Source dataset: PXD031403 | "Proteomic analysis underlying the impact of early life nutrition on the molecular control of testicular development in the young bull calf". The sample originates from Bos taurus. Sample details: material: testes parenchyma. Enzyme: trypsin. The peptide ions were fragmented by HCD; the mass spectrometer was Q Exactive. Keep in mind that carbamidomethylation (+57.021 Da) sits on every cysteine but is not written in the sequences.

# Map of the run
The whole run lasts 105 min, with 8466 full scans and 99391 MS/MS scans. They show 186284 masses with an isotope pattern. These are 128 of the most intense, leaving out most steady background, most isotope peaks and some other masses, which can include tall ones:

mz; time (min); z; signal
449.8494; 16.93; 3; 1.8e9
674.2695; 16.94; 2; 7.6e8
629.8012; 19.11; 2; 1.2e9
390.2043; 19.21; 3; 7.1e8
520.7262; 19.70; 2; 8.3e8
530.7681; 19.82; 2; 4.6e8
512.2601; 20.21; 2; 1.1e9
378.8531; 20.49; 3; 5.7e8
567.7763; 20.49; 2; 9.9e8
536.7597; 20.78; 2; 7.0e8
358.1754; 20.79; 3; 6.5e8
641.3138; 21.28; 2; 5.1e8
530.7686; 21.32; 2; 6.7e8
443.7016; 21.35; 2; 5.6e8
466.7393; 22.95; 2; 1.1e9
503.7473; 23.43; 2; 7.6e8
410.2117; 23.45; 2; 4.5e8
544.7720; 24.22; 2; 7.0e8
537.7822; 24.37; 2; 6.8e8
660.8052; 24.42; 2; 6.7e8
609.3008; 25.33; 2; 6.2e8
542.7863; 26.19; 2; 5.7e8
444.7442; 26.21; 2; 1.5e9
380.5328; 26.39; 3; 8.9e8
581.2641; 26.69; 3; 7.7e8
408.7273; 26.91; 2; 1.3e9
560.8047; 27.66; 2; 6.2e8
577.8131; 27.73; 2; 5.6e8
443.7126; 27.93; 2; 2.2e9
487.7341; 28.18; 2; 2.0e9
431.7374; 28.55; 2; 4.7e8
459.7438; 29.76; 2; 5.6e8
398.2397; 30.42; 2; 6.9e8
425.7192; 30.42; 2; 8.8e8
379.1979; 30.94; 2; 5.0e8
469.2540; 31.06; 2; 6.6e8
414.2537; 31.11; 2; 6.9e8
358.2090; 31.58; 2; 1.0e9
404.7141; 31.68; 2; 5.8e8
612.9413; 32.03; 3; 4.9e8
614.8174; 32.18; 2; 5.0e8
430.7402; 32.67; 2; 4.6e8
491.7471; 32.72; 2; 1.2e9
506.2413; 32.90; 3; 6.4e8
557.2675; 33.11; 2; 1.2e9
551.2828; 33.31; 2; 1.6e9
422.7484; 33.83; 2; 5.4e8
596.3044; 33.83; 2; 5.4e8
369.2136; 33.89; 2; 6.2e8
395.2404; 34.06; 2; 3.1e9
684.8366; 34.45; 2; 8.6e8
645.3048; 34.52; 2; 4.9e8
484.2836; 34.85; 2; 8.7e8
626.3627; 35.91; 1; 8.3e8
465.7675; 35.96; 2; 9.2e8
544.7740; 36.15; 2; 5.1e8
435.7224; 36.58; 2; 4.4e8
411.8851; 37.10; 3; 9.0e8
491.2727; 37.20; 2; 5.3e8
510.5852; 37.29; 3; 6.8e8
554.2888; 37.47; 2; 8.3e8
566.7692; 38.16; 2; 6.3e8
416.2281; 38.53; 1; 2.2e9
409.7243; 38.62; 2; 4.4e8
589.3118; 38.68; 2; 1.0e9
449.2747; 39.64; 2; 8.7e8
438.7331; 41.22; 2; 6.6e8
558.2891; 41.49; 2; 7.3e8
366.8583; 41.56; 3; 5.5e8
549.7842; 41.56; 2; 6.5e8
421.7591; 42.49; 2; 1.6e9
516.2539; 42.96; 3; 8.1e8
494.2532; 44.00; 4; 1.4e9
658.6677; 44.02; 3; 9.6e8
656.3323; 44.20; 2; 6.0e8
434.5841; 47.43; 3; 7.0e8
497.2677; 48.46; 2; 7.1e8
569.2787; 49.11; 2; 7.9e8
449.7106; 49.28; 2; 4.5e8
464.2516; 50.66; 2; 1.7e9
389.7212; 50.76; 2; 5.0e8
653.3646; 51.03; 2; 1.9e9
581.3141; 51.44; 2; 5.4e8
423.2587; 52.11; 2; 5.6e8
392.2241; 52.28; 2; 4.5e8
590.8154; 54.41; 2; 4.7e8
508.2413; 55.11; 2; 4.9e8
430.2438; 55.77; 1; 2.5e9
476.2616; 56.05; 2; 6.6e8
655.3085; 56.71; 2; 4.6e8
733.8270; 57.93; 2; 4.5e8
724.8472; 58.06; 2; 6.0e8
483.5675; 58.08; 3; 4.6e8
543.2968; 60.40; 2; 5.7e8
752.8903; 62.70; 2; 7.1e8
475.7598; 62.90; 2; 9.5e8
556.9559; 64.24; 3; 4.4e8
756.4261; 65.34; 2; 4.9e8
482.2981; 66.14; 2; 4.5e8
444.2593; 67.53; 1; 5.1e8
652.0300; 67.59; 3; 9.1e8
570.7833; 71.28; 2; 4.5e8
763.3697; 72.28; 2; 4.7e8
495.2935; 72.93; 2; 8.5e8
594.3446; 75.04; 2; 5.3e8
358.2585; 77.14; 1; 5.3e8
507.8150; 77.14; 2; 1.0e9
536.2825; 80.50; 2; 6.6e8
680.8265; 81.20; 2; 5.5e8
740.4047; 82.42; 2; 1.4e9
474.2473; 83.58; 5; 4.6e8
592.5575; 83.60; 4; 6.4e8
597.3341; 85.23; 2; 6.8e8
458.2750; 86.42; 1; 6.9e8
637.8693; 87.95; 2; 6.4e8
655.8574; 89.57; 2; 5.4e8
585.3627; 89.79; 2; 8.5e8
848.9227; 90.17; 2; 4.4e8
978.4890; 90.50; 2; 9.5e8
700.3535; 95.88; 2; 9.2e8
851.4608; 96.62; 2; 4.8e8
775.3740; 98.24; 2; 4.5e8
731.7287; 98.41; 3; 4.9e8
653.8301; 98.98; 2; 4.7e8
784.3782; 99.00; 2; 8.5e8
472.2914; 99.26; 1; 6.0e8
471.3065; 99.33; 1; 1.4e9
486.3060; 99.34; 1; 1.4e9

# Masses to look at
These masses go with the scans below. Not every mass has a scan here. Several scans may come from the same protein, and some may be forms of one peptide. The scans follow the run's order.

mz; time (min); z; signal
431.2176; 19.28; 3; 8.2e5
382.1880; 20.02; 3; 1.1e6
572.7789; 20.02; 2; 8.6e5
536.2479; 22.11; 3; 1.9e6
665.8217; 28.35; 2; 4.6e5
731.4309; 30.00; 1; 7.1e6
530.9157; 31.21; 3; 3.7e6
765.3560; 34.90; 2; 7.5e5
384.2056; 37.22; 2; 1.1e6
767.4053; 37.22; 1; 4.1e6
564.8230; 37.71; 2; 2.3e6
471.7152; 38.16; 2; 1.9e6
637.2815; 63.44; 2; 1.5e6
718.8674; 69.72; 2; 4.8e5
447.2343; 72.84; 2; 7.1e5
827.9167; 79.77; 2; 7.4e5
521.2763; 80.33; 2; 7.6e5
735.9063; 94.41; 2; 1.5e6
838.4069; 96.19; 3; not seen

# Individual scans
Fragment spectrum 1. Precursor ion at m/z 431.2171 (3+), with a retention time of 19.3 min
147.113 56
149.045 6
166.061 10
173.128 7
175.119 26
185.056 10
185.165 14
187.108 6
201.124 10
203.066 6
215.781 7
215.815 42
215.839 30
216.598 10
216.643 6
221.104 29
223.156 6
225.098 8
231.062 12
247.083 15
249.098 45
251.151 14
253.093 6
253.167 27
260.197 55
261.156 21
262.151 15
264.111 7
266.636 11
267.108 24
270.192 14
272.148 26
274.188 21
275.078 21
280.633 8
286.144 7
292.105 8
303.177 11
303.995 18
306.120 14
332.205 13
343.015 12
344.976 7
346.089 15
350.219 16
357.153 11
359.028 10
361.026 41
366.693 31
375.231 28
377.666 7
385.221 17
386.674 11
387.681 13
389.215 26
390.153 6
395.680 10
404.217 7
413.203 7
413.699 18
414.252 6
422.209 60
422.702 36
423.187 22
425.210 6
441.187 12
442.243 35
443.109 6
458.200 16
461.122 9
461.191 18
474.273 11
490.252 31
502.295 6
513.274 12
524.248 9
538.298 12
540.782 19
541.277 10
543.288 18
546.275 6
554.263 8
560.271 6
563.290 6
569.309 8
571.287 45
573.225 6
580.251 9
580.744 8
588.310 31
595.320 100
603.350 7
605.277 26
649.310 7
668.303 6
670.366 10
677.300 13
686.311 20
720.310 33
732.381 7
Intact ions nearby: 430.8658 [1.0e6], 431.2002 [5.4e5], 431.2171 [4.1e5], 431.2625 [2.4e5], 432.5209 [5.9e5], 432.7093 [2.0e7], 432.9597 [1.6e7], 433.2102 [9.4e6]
Assignments: 147.11 = y1+ | 225.10 = a2+ | 253.09 = b2+ | 280.63 = b5++ | 366.69 = y7++ | 386.67 = b7-H2O++ | 389.22 = y4+ | 390.15 = b3+ | 395.68 = b7++ | 425.21 = parent-H2O+++ | 461.19 = b4+ | 502.30 = y5+ | 603.35 = y6+ | 732.38 = y7+
Assignment: DHHAVETLGGQK
Posterior probability: 90%
Lower-ranked matches: -
Source protein: Calmodulin regulated spectrin associated protein family member 2 (CAMSAP2, G5E5A1)
Probable second peptide in the scan: LRDGEDDDDIK [z=3] - 260.20 = y2+ | 270.19 = b2+ | 385.22 = b3+ | 442.24 = b4+ | 490.25 = y4+ | 571.29 = b5+ | 605.28 = y5+ | 686.31 = b6+ | 720.31 = y6+

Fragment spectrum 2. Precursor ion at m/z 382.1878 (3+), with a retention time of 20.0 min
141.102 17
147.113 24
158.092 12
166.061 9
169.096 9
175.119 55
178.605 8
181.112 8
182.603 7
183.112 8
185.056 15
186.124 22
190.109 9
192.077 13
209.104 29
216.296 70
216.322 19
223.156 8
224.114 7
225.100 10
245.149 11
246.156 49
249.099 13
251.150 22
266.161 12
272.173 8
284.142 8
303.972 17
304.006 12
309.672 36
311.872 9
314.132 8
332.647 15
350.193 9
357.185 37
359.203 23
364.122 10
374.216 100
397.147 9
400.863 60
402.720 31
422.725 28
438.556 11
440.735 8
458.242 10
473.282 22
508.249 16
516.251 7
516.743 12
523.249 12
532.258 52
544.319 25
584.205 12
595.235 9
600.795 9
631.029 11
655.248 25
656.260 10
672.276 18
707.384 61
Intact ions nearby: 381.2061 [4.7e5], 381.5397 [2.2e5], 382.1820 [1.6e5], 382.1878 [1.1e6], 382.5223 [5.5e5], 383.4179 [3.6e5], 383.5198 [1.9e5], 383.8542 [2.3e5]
Assignments: 158.09 = y1-NH3+ | 175.12 = y1+ | 246.16 = y2+ | 357.19 = y3-NH3+ | 374.22 = y3+ | 422.73 = y7++ | 458.24 = y8++ | 473.28 = y4+ | 544.32 = y5+ | 584.21 = b5-NH3+ | 655.25 = b6-NH3+ | 672.28 = b6+ | 707.38 = y6+
Assignment: DNAHYAVQAR
Posterior probability: 99%
Lower-ranked matches: -
Source protein: Nucleolar GTP-binding protein 1 (GTPBP4, A0AAA9T915)

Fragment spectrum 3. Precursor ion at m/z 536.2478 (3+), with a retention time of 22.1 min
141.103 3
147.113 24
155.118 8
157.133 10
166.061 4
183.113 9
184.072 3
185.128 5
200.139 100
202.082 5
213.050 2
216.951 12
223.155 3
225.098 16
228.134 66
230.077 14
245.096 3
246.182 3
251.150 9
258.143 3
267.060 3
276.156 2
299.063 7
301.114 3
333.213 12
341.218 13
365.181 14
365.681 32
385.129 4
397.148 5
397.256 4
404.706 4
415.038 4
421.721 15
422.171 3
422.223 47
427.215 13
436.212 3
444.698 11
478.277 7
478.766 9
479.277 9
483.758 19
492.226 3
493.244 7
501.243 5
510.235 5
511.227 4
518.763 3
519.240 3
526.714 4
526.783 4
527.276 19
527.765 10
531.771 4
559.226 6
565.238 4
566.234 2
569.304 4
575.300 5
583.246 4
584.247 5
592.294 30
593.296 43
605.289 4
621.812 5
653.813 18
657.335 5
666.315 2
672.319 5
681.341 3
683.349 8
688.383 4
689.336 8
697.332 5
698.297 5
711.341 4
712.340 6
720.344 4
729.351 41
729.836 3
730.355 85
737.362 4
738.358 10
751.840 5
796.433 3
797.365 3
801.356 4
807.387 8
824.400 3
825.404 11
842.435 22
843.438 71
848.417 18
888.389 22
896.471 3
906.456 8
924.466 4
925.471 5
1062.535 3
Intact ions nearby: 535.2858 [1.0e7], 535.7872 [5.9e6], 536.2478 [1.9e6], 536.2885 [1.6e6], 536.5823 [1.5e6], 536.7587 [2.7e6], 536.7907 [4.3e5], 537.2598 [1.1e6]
Assignments: 147.11 = y1+ | 202.08 = a2+ | 213.05 = b2-NH3+ | 230.08 = b2+ | 301.11 = b3+ | 397.15 = b7-H2O++ | 397.26 = y3+ | 436.21 = y11+++ | 531.77 = y9++ | 569.30 = y5+ | 605.29 = y10++ | 621.81 = y11-CH4SO++ | 653.81 = y11++ | 657.34 = y12-CH4SO++ | 666.32 = y6-NH3+ | 683.35 = y6+ | 689.34 = y12++ | 796.43 = y7+ | 925.47 = y8+ | 1062.54 = y9+
Assignment: NDAPM(+15.99)HEINGDHLK
Posterior probability: 90%
Lower-ranked matches: -
Source protein: Glypican 4 (GPC4, F1MCX1)
Probable second peptide in the scan: SHCIAEVEK [z=2] - 225.10 = b2+ | 276.16 = y2+ | 385.13 = b3+ | 575.30 = y5+ | 688.38 = y6+ | 698.30 = b6+ | 797.37 = b7+ | 848.42 = y7+

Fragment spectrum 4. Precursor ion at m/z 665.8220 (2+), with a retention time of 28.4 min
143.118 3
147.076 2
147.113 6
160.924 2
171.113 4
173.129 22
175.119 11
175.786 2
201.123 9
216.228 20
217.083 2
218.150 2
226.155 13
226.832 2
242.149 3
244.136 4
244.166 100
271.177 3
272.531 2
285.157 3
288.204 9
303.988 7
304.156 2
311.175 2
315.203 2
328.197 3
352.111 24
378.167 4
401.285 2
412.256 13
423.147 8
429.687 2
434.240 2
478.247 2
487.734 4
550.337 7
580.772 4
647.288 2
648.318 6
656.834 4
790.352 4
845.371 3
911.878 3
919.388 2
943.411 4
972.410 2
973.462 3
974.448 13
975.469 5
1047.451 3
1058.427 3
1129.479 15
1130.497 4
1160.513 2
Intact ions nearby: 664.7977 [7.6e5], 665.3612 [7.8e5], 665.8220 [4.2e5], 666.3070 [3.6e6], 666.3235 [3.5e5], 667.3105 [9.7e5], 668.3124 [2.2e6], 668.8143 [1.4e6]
Assignments: 143.12 = a2+ | 171.11 = b2+ | 175.12 = y1+ | 412.26 = b4+ | 580.77 = y9++ | 790.35 = y6+ | 919.39 = y7+ | 1047.45 = y8+
Assignment: AVLQEYGHEER
Posterior probability: 90%
Lower-ranked matches: -
Source protein: E3 ubiquitin-protein ligase TRIM32 (TRIM32, F6RLZ6)

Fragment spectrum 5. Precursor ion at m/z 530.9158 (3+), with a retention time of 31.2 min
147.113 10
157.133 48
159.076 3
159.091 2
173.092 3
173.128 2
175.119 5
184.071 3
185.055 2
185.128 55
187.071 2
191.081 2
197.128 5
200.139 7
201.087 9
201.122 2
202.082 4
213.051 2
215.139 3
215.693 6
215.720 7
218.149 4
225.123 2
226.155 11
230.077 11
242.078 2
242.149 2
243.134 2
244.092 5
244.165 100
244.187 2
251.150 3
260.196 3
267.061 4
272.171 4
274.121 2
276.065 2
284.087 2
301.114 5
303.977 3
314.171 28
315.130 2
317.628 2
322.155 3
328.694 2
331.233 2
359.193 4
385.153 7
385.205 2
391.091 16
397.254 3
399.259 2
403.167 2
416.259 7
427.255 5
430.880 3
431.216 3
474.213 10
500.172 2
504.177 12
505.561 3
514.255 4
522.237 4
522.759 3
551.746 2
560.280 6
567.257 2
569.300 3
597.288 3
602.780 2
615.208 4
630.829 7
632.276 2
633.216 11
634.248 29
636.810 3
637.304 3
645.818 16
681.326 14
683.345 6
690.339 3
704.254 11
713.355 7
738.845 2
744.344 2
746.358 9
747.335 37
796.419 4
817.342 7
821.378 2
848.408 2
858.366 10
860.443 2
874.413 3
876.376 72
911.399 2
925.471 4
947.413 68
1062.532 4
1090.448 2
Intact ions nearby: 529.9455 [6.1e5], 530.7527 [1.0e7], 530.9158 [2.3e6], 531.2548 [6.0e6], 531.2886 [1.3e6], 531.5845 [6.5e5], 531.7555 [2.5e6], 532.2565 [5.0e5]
Against scan 3, the neutral mass is about 16.00 Da lighter. Recurring here: that scan's b3+, y1+, y3+, y5+, y6+, y7+, y8+ and y9+. Shifted by that mass, divided by the ion's charge: that scan's y10++ to 597.29, y11++ to 645.82, y11+++ to 430.88, y12++ to 681.33.
Assignments: 147.11 = y1+ | 202.08 = a2+ | 213.05 = b2-NH3+ | 230.08 = b2+ | 260.20 = y2+ | 284.09 = b3-NH3+ | 301.11 = b3+ | 397.25 = y3+ | 430.88 = y11+++ | 431.22 = y11+++ isotope | 522.76 = y9-H2O++ | 569.30 = y5+ | 597.29 = y10++ | 636.81 = y11-H2O++ | 637.30 = y11-NH3++ | 645.82 = y11++ | 681.33 = y12++ | 683.35 = y6+ | 738.85 = y13++ | 796.42 = y7+ | 925.47 = y8+ | 1062.53 = y9+
Assignment: NDAPMHEINGDHLK
Posterior probability: 90%
Lower-ranked matches: -
Source protein: Glypican 4 (GPC4, F1MCX1)
Probable second peptide in the scan: IAELCDDPK [z=2] - 185.13 = b2+ | 244.17 = y2+ | 314.17 = b3+ | 359.19 = y3+ | 427.26 = b4+ | 634.25 = y5+ | 747.34 = y6+ | 817.34 = b7+ | 876.38 = y7+ | 947.41 = y8+

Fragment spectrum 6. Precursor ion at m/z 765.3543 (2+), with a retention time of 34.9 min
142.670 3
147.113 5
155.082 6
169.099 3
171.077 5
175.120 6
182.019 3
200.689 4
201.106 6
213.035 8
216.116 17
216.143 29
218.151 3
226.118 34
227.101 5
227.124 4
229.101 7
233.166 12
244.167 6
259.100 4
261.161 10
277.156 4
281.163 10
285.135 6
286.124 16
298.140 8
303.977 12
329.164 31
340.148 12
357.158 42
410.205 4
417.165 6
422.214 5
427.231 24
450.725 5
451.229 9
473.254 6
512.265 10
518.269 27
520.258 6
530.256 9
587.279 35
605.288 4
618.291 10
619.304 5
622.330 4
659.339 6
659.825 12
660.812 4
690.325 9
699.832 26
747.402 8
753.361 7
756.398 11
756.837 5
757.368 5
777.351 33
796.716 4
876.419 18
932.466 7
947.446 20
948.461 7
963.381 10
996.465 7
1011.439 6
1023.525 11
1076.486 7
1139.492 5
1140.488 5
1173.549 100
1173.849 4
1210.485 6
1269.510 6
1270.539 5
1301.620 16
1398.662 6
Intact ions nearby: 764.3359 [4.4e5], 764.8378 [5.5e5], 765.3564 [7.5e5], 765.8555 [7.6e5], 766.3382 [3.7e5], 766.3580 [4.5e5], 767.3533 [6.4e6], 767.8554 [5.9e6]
Assignments: 155.08 = int(PG) | 169.10 = int(AP) | 175.12 = y1+ | 201.11 = a2+ | 226.12 = int(PGA) | 227.10 = int(PE) | 229.10 = b2+ | 286.12 = b3+ | 298.14 = int(APE) | 329.16 = a4+ | 357.16 = b4+ | 518.27 = y6+ | 587.28 = y13++ | 690.33 = y8+ | 699.83 = y16++ | 753.36 = b8+ | 756.84 = parent-NH3++ | 777.35 = y9+ | 876.42 = y10+ | 947.45 = y11+ | 1076.49 = y12+ | 1140.49 = b13+ | 1173.55 = y13+ | 1301.62 = y15+ | 1398.66 = y16+
Assignment: MPGAPEAVSGDGAGASR
Posterior probability: 99%
Lower-ranked matches: -
Source protein: Rho-associated protein kinase 2 (ROCK2, Q28021)

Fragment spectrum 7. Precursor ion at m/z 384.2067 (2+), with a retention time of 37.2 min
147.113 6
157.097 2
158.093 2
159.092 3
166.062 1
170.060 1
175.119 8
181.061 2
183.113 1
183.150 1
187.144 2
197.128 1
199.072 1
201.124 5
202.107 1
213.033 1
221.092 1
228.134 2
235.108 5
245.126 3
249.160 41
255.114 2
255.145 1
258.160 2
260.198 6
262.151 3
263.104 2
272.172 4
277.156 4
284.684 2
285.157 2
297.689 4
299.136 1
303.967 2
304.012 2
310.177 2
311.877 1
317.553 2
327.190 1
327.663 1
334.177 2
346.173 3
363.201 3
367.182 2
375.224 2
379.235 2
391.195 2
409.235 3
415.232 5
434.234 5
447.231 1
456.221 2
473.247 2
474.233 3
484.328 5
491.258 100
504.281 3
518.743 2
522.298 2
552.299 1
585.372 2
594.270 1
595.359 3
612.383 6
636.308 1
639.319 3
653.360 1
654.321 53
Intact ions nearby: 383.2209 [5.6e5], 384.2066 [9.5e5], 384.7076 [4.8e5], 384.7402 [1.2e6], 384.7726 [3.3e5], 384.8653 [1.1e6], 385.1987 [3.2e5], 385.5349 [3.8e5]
Assignments: 158.09 = y1-NH3+ | 175.12 = y1+ | 221.09 = int(YG) | 245.13 = y2-NH3+ | 249.16 = a2+ | 262.15 = y2+ | 277.16 = b2+ | 327.66 = y6++ | 334.18 = b3+ | 346.17 = y3-NH3+ | 363.20 = y3+ | 434.23 = y4+ | 473.25 = y5-H2O+ | 474.23 = y5-NH3+ | 491.26 = y5+ | 636.31 = y6-H2O+ | 654.32 = y6+
Assignment: IYGATSR
Posterior probability: 99%
Lower-ranked matches: -
Source protein: Ig-like domain-containing protein (A0A3Q1LWV8)

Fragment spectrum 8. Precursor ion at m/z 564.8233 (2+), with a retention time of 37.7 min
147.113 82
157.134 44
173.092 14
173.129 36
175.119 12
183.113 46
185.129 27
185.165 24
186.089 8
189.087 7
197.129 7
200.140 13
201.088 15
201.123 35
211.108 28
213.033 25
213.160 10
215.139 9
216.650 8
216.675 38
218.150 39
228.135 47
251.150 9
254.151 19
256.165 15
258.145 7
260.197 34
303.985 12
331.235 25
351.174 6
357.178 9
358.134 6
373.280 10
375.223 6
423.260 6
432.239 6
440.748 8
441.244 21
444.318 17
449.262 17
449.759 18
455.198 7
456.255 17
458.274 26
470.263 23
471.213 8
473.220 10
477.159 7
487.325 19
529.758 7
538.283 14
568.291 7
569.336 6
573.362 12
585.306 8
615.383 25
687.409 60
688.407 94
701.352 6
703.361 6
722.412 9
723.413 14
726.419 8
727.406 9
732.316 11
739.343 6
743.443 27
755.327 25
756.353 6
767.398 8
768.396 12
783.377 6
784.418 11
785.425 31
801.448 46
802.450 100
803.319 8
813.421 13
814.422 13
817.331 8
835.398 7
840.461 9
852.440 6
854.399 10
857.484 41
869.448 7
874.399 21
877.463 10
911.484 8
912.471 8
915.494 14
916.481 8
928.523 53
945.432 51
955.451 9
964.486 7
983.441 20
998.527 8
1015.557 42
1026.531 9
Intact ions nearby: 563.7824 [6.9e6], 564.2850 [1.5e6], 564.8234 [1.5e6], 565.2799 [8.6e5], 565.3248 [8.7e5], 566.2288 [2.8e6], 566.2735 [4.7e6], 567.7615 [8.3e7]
Assignments: 147.11 = y1+ | 173.13 = a2+ | 183.11 = b2-H2O+ | 201.12 = b2+ | 254.15 = b3-H2O+ | 260.20 = y2+ | 373.28 = y3+ | 456.26 = y8-NH3++ | 487.33 = y4+ | 615.38 = y5+ | 726.42 = y6-NH3+ | 739.34 = b7-NH3+ | 743.44 = y6+ | 840.46 = y7-NH3+ | 857.48 = y7+ | 869.45 = b8+ | 928.52 = y8+ | 998.53 = y9-NH3+ | 1015.56 = y9+
Assignment: LSANQQNILK
Posterior probability: 99%
Lower-ranked matches: -
Source protein: Transmembrane protein 33 (TMEM33, A0ABI0P2V6)

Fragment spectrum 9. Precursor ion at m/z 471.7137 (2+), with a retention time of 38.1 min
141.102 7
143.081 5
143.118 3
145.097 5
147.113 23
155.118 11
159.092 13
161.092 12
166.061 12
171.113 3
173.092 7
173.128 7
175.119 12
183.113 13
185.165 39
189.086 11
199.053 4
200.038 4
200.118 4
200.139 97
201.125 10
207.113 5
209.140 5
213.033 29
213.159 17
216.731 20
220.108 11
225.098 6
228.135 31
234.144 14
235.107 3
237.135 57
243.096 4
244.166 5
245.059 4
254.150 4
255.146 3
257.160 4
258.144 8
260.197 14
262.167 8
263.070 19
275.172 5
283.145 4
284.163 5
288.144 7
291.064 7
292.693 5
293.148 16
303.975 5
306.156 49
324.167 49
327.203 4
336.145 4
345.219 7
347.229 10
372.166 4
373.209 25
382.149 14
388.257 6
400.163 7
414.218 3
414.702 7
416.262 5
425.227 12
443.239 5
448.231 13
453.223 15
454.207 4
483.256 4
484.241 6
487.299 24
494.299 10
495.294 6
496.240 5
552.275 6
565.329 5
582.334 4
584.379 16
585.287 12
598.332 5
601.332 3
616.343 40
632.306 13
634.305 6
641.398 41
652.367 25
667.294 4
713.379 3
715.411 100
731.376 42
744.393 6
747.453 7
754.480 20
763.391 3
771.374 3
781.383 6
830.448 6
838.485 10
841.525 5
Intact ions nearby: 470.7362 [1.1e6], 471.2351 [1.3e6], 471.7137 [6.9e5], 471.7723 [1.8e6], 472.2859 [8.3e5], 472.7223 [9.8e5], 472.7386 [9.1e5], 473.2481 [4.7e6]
Assignments: none made
Assignment: no peptide assigned

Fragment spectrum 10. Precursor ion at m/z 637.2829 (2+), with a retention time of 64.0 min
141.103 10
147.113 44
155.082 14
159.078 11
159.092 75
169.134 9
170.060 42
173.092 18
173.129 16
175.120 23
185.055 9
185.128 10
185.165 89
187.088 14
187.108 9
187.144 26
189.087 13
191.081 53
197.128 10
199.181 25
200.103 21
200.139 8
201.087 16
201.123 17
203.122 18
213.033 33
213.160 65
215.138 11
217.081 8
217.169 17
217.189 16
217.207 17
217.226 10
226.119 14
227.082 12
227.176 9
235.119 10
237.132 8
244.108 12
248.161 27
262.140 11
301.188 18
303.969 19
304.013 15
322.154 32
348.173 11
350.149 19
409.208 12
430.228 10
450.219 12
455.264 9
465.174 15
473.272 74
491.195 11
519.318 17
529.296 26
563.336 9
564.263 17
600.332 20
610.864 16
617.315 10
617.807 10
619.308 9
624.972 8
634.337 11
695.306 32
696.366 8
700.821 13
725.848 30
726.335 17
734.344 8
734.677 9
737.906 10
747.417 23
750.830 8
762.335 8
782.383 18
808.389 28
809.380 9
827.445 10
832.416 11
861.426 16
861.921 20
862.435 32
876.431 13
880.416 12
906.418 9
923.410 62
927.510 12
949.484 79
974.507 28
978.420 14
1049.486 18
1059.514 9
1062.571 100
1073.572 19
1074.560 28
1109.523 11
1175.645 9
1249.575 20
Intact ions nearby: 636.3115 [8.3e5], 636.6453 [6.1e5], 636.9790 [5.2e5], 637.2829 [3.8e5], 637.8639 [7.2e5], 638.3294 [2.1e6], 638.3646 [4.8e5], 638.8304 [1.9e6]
Assignments: 147.11 = y1+ | 159.09 = immonium W | 322.15 = a2+ | 350.15 = b2+ | 450.22 = y4+ | 465.17 = b3+ | 564.26 = y5+ | 695.31 = y6+ | 808.39 = y7+ | 923.41 = y8+
Assignment: YWDIMNSSEK as its M+1 isotope
Posterior probability: 85%
Lower-ranked matches: -
Source protein: Nucleolar GTP-binding protein 1 (GTPBP4, A0AAA9T915)

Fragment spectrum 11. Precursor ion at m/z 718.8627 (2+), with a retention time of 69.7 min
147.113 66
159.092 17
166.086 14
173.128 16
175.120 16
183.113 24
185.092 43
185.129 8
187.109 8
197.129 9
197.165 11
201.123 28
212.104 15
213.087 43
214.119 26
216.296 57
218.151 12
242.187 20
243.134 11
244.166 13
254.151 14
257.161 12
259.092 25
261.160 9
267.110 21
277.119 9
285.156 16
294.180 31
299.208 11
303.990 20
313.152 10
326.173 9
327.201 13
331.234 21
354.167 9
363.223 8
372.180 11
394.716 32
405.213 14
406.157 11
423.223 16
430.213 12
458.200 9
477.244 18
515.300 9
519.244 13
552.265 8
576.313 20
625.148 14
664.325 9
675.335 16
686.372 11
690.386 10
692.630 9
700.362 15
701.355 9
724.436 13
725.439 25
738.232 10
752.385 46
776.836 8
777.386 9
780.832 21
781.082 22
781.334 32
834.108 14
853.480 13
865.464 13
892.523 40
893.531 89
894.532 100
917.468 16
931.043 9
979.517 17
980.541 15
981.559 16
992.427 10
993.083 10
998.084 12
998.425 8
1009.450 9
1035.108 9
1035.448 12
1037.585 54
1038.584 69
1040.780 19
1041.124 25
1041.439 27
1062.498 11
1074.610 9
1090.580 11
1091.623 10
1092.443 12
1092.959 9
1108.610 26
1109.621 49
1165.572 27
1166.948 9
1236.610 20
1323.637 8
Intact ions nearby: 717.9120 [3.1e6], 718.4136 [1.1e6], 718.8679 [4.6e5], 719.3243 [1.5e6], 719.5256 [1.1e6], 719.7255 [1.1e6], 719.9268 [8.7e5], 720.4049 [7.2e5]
Assignments: 147.11 = y1+ | 173.13 = a2+ | 183.11 = b2-H2O+ | 201.12 = b2+ | 244.17 = a3+ | 254.15 = b3-H2O+ | 294.18 = y2+ | 405.21 = y3-H2O+ | 423.22 = y3+ | 552.27 = y4+ | 752.39 = y6+ | 865.46 = y7+ | 1165.57 = y10+ | 1236.61 = y11+ | 1323.64 = y12+
Assignment: LSAGENISLEEFK
Posterior probability: 90%
Lower-ranked matches: -
Source protein: EFHA1 protein (MICU2, A4FV38)
Probable second peptide in the scan: GGVIAGSPAPPELIR [z=2] - 175.12 = y1+ | 214.12 = b3+ | 327.20 = b4+ | 724.44 = y6+ | 892.52 = y8+

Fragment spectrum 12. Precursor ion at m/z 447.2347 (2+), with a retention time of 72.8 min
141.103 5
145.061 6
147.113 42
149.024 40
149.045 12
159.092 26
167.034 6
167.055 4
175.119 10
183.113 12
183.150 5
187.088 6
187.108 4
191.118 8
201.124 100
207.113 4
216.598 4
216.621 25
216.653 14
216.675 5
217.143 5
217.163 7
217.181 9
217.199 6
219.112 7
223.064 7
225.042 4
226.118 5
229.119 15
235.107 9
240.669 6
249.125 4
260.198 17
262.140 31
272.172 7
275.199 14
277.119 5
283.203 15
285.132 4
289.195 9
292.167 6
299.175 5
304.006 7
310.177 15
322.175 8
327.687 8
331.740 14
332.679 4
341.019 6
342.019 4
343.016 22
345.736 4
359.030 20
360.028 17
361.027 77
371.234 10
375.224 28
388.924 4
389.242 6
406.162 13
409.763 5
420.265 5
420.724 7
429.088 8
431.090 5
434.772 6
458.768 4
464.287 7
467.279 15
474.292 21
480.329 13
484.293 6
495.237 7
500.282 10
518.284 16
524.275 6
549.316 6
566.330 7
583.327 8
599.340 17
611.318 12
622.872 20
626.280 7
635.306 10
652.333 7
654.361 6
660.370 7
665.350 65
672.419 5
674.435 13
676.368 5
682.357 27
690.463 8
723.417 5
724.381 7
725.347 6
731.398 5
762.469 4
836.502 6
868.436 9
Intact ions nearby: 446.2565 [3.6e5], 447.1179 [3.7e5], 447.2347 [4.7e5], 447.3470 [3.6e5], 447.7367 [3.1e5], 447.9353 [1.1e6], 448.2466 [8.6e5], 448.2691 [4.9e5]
Assignments: 147.11 = y1+ | 201.12 = a2+ | 229.12 = b2+ | 260.20 = y2+ | 371.23 = y3-H2O+ | 389.24 = y3+ | 406.16 = int(FEE) | 518.28 = y4+ | 665.35 = y5+
Assignment: DLFEELK
Posterior probability: 98%
Lower-ranked matches: -
Source protein: Glypican 4 (GPC4, F1MCX1)

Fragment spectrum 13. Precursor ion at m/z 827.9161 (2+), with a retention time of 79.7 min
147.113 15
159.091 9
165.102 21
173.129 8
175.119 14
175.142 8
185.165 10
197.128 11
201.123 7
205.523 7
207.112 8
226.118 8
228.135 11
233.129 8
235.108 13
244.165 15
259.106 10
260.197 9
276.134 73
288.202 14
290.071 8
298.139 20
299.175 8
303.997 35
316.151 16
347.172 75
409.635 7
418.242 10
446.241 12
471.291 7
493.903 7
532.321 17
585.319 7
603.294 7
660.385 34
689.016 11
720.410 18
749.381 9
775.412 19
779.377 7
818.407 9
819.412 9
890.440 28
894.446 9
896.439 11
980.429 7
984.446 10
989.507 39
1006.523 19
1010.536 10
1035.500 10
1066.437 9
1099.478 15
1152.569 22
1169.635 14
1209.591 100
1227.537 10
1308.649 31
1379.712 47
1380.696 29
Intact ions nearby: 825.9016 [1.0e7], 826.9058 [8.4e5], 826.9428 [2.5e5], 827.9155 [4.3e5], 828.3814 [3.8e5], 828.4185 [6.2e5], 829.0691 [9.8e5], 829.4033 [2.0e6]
Assignments: 175.12 = y1+ | 226.12 = int(QP) | 228.14 = int(AVG) | 259.11 = b2-NH3+ | 276.13 = b2+ | 288.20 = y2+ | 299.18 = int(QAV) | 347.17 = b3+ | 418.24 = y3-NH3+ | 446.24 = b4+ | 532.32 = y4+ | 660.39 = y5+ | 775.41 = y6+ | 890.44 = y7+ | 989.51 = y8+ | 1152.57 = y9+ | 1209.59 = y10+ | 1308.65 = y11+
Assignment: FQAVGYVDDQPFIR
Posterior probability: 99%
Lower-ranked matches: -
Source protein: Ig-like domain-containing protein (IFI47, A0A3Q1LYQ3)

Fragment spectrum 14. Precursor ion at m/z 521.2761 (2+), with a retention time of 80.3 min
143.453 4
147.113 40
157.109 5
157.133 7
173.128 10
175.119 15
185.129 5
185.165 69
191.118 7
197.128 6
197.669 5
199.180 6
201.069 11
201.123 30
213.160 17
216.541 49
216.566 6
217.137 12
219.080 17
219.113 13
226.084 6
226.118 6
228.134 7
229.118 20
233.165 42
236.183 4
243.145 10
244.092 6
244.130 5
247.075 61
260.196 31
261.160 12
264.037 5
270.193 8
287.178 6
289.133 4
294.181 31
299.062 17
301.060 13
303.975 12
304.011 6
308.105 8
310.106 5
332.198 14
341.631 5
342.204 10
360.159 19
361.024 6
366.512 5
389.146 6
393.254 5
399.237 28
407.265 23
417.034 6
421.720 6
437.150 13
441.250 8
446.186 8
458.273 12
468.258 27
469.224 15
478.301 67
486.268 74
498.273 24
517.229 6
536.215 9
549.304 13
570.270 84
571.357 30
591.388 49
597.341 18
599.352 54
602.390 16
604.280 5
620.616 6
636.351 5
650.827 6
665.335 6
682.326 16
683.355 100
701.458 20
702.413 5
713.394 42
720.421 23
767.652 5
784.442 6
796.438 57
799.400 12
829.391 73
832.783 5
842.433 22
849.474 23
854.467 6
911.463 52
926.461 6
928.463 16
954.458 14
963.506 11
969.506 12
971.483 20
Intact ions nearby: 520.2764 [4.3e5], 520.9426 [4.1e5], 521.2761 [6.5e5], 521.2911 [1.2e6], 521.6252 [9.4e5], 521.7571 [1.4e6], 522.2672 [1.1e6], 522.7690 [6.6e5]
Assignments: 147.11 = y1+ | 185.17 = a2+ | 213.16 = b2+ | 294.18 = y2+ | 393.25 = y3+ | 682.33 = y5+ | 829.39 = y6+ | 928.46 = y7+
Assignment: LVFCEVFK
Posterior probability: 90%
Lower-ranked matches: -
Source protein: Glutamine synthetase (GLUL, P15103)
Probable second peptide in the scan: RIESLNEEIAFLK [z=3] - 260.20 = y2+ | 270.19 = b2+ | 399.24 = b3+ | 407.27 = y3+ | 478.30 = y4+ | 486.27 = b4+ | 591.39 = y5+ | 599.35 = b5+ | 713.39 = b6+ | 842.43 = b7+ | 849.47 = y7+ | 971.48 = b8+

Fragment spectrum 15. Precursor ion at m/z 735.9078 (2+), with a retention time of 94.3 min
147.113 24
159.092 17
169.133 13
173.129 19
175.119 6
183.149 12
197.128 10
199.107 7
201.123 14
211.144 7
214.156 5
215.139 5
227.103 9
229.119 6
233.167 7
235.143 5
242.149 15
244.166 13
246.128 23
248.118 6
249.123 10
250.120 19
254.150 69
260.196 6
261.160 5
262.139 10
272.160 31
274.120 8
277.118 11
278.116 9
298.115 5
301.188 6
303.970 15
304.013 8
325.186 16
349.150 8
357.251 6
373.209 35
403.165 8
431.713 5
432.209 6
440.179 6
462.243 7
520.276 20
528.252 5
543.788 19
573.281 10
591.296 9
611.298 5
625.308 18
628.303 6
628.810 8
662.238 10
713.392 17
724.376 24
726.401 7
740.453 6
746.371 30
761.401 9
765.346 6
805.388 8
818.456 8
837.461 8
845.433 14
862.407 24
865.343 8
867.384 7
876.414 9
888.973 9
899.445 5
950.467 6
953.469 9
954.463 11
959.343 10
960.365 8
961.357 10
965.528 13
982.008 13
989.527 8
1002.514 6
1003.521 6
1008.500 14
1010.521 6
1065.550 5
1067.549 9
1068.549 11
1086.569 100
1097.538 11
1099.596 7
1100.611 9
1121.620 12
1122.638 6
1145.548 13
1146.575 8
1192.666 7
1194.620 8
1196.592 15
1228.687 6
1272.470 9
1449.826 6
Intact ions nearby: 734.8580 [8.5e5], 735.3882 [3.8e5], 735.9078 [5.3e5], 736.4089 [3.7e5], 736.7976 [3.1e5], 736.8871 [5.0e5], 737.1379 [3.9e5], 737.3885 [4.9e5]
Assignments: 147.11 = y1+ | 244.17 = a3+ | 254.15 = b3-H2O+ | 262.14 = y2+ | 272.16 = b3+ | 543.79 = y10++ | 573.28 = y5-H2O+ | 591.30 = y5+ | 761.40 = y7+ | 1068.55 = y10-H2O+ | 1086.57 = y10+
Assignment: GTLLPLDAVDLTDK
Posterior probability: 99%
Lower-ranked matches: -
Source protein: Apoptosis-associated speck-like protein containing a CARD (PYCARD, Q8HXK9)

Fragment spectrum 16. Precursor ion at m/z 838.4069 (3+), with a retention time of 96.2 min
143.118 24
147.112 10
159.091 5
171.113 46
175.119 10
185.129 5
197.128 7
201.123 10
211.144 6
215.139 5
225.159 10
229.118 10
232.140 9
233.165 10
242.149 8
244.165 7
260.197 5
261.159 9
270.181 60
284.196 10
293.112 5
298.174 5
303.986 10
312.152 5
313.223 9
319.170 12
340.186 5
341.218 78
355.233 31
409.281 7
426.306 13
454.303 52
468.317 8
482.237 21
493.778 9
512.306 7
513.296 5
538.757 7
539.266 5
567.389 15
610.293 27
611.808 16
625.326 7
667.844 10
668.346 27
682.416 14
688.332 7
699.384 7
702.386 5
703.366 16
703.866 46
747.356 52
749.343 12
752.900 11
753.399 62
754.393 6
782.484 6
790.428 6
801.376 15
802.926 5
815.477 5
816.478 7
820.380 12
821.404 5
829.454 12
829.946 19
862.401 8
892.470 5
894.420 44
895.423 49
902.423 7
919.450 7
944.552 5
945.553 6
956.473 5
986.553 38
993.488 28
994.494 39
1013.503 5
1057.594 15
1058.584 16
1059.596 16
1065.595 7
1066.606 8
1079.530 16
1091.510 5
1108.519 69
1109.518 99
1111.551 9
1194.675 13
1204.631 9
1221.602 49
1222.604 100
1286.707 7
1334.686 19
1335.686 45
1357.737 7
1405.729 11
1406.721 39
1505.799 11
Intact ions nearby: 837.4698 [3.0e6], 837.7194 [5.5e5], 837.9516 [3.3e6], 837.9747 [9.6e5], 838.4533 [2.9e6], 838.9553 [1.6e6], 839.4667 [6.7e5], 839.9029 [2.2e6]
Assignments: 147.11 = y1+ | 159.09 = immonium W | 211.14 = b2+ | 340.19 = b3+ | 538.76 = b9++ | 688.33 = b12++ | 747.36 = y6+ | 862.40 = y7+
Assignment: IPEIWEGHNIADYIDPDIM(+15.99)QK
Posterior probability: 90%
Lower-ranked matches: -
Source protein: Nucleolar GTP-binding protein 1 (GTPBP4, A0AAA9T915)
Probable second peptide in the scan: AVVALIDVFHQYSGR [z=2] - 171.11 = b2+ | 175.12 = y1+ | 232.14 = y2+ | 270.18 = b3+ | 319.17 = y3+ | 341.22 = b4+ | 454.30 = b5+ | 482.24 = y4+ | 610.29 = y5+ | 894.42 = y7+ | 993.49 = y8+ | 1108.52 = y9+ | 1221.60 = y10+ | 1334.69 = y11+

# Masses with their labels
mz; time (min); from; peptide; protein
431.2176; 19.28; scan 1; DHHAVETLGGQK; CAMSAP2
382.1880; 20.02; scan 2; DNAHYAVQAR; GTPBP4
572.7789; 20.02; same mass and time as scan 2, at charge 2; DNAHYAVQAR; GTPBP4
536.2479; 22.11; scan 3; NDAPM(+15.99)HEINGDHLK; GPC4
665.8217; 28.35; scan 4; AVLQEYGHEER; TRIM32
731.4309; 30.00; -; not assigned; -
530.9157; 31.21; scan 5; NDAPMHEINGDHLK; GPC4
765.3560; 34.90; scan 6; MPGAPEAVSGDGAGASR; ROCK2
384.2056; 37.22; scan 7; IYGATSR; Ig-like domain-containing protein (A0A3Q1LWV8)
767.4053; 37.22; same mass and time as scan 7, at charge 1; IYGATSR; Ig-like domain-containing protein (A0A3Q1LWV8)
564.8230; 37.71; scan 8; LSANQQNILK; TMEM33
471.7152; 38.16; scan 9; not assigned; -
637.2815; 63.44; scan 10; YWDIMNSSEK as its M+1 isotope; GTPBP4
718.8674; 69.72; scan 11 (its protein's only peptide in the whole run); LSAGENISLEEFK; MICU2 (rests on one peptide)
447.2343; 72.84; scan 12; DLFEELK; GPC4
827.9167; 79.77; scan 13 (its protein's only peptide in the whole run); FQAVGYVDDQPFIR; IFI47 (rests on one peptide)
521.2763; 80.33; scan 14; LVFCEVFK; GLUL
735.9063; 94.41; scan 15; GTLLPLDAVDLTDK; PYCARD
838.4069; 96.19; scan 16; IPEIWEGHNIADYIDPDIM(+15.99)QK; GTPBP4

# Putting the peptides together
- Scans 2, 10 and 16: 3 peptides of Nucleolar GTP-binding protein 1 (GTPBP4, A0AAA9T915). These scans cover residues 449-458, 462-482 and 568-577 of its 667 residues.
- Scans 3, 5 and 12: 2 peptides of Glypican 4 (GPC4, F1MCX1). These scans cover residues 45-58 and 141-147 of its 556 residues.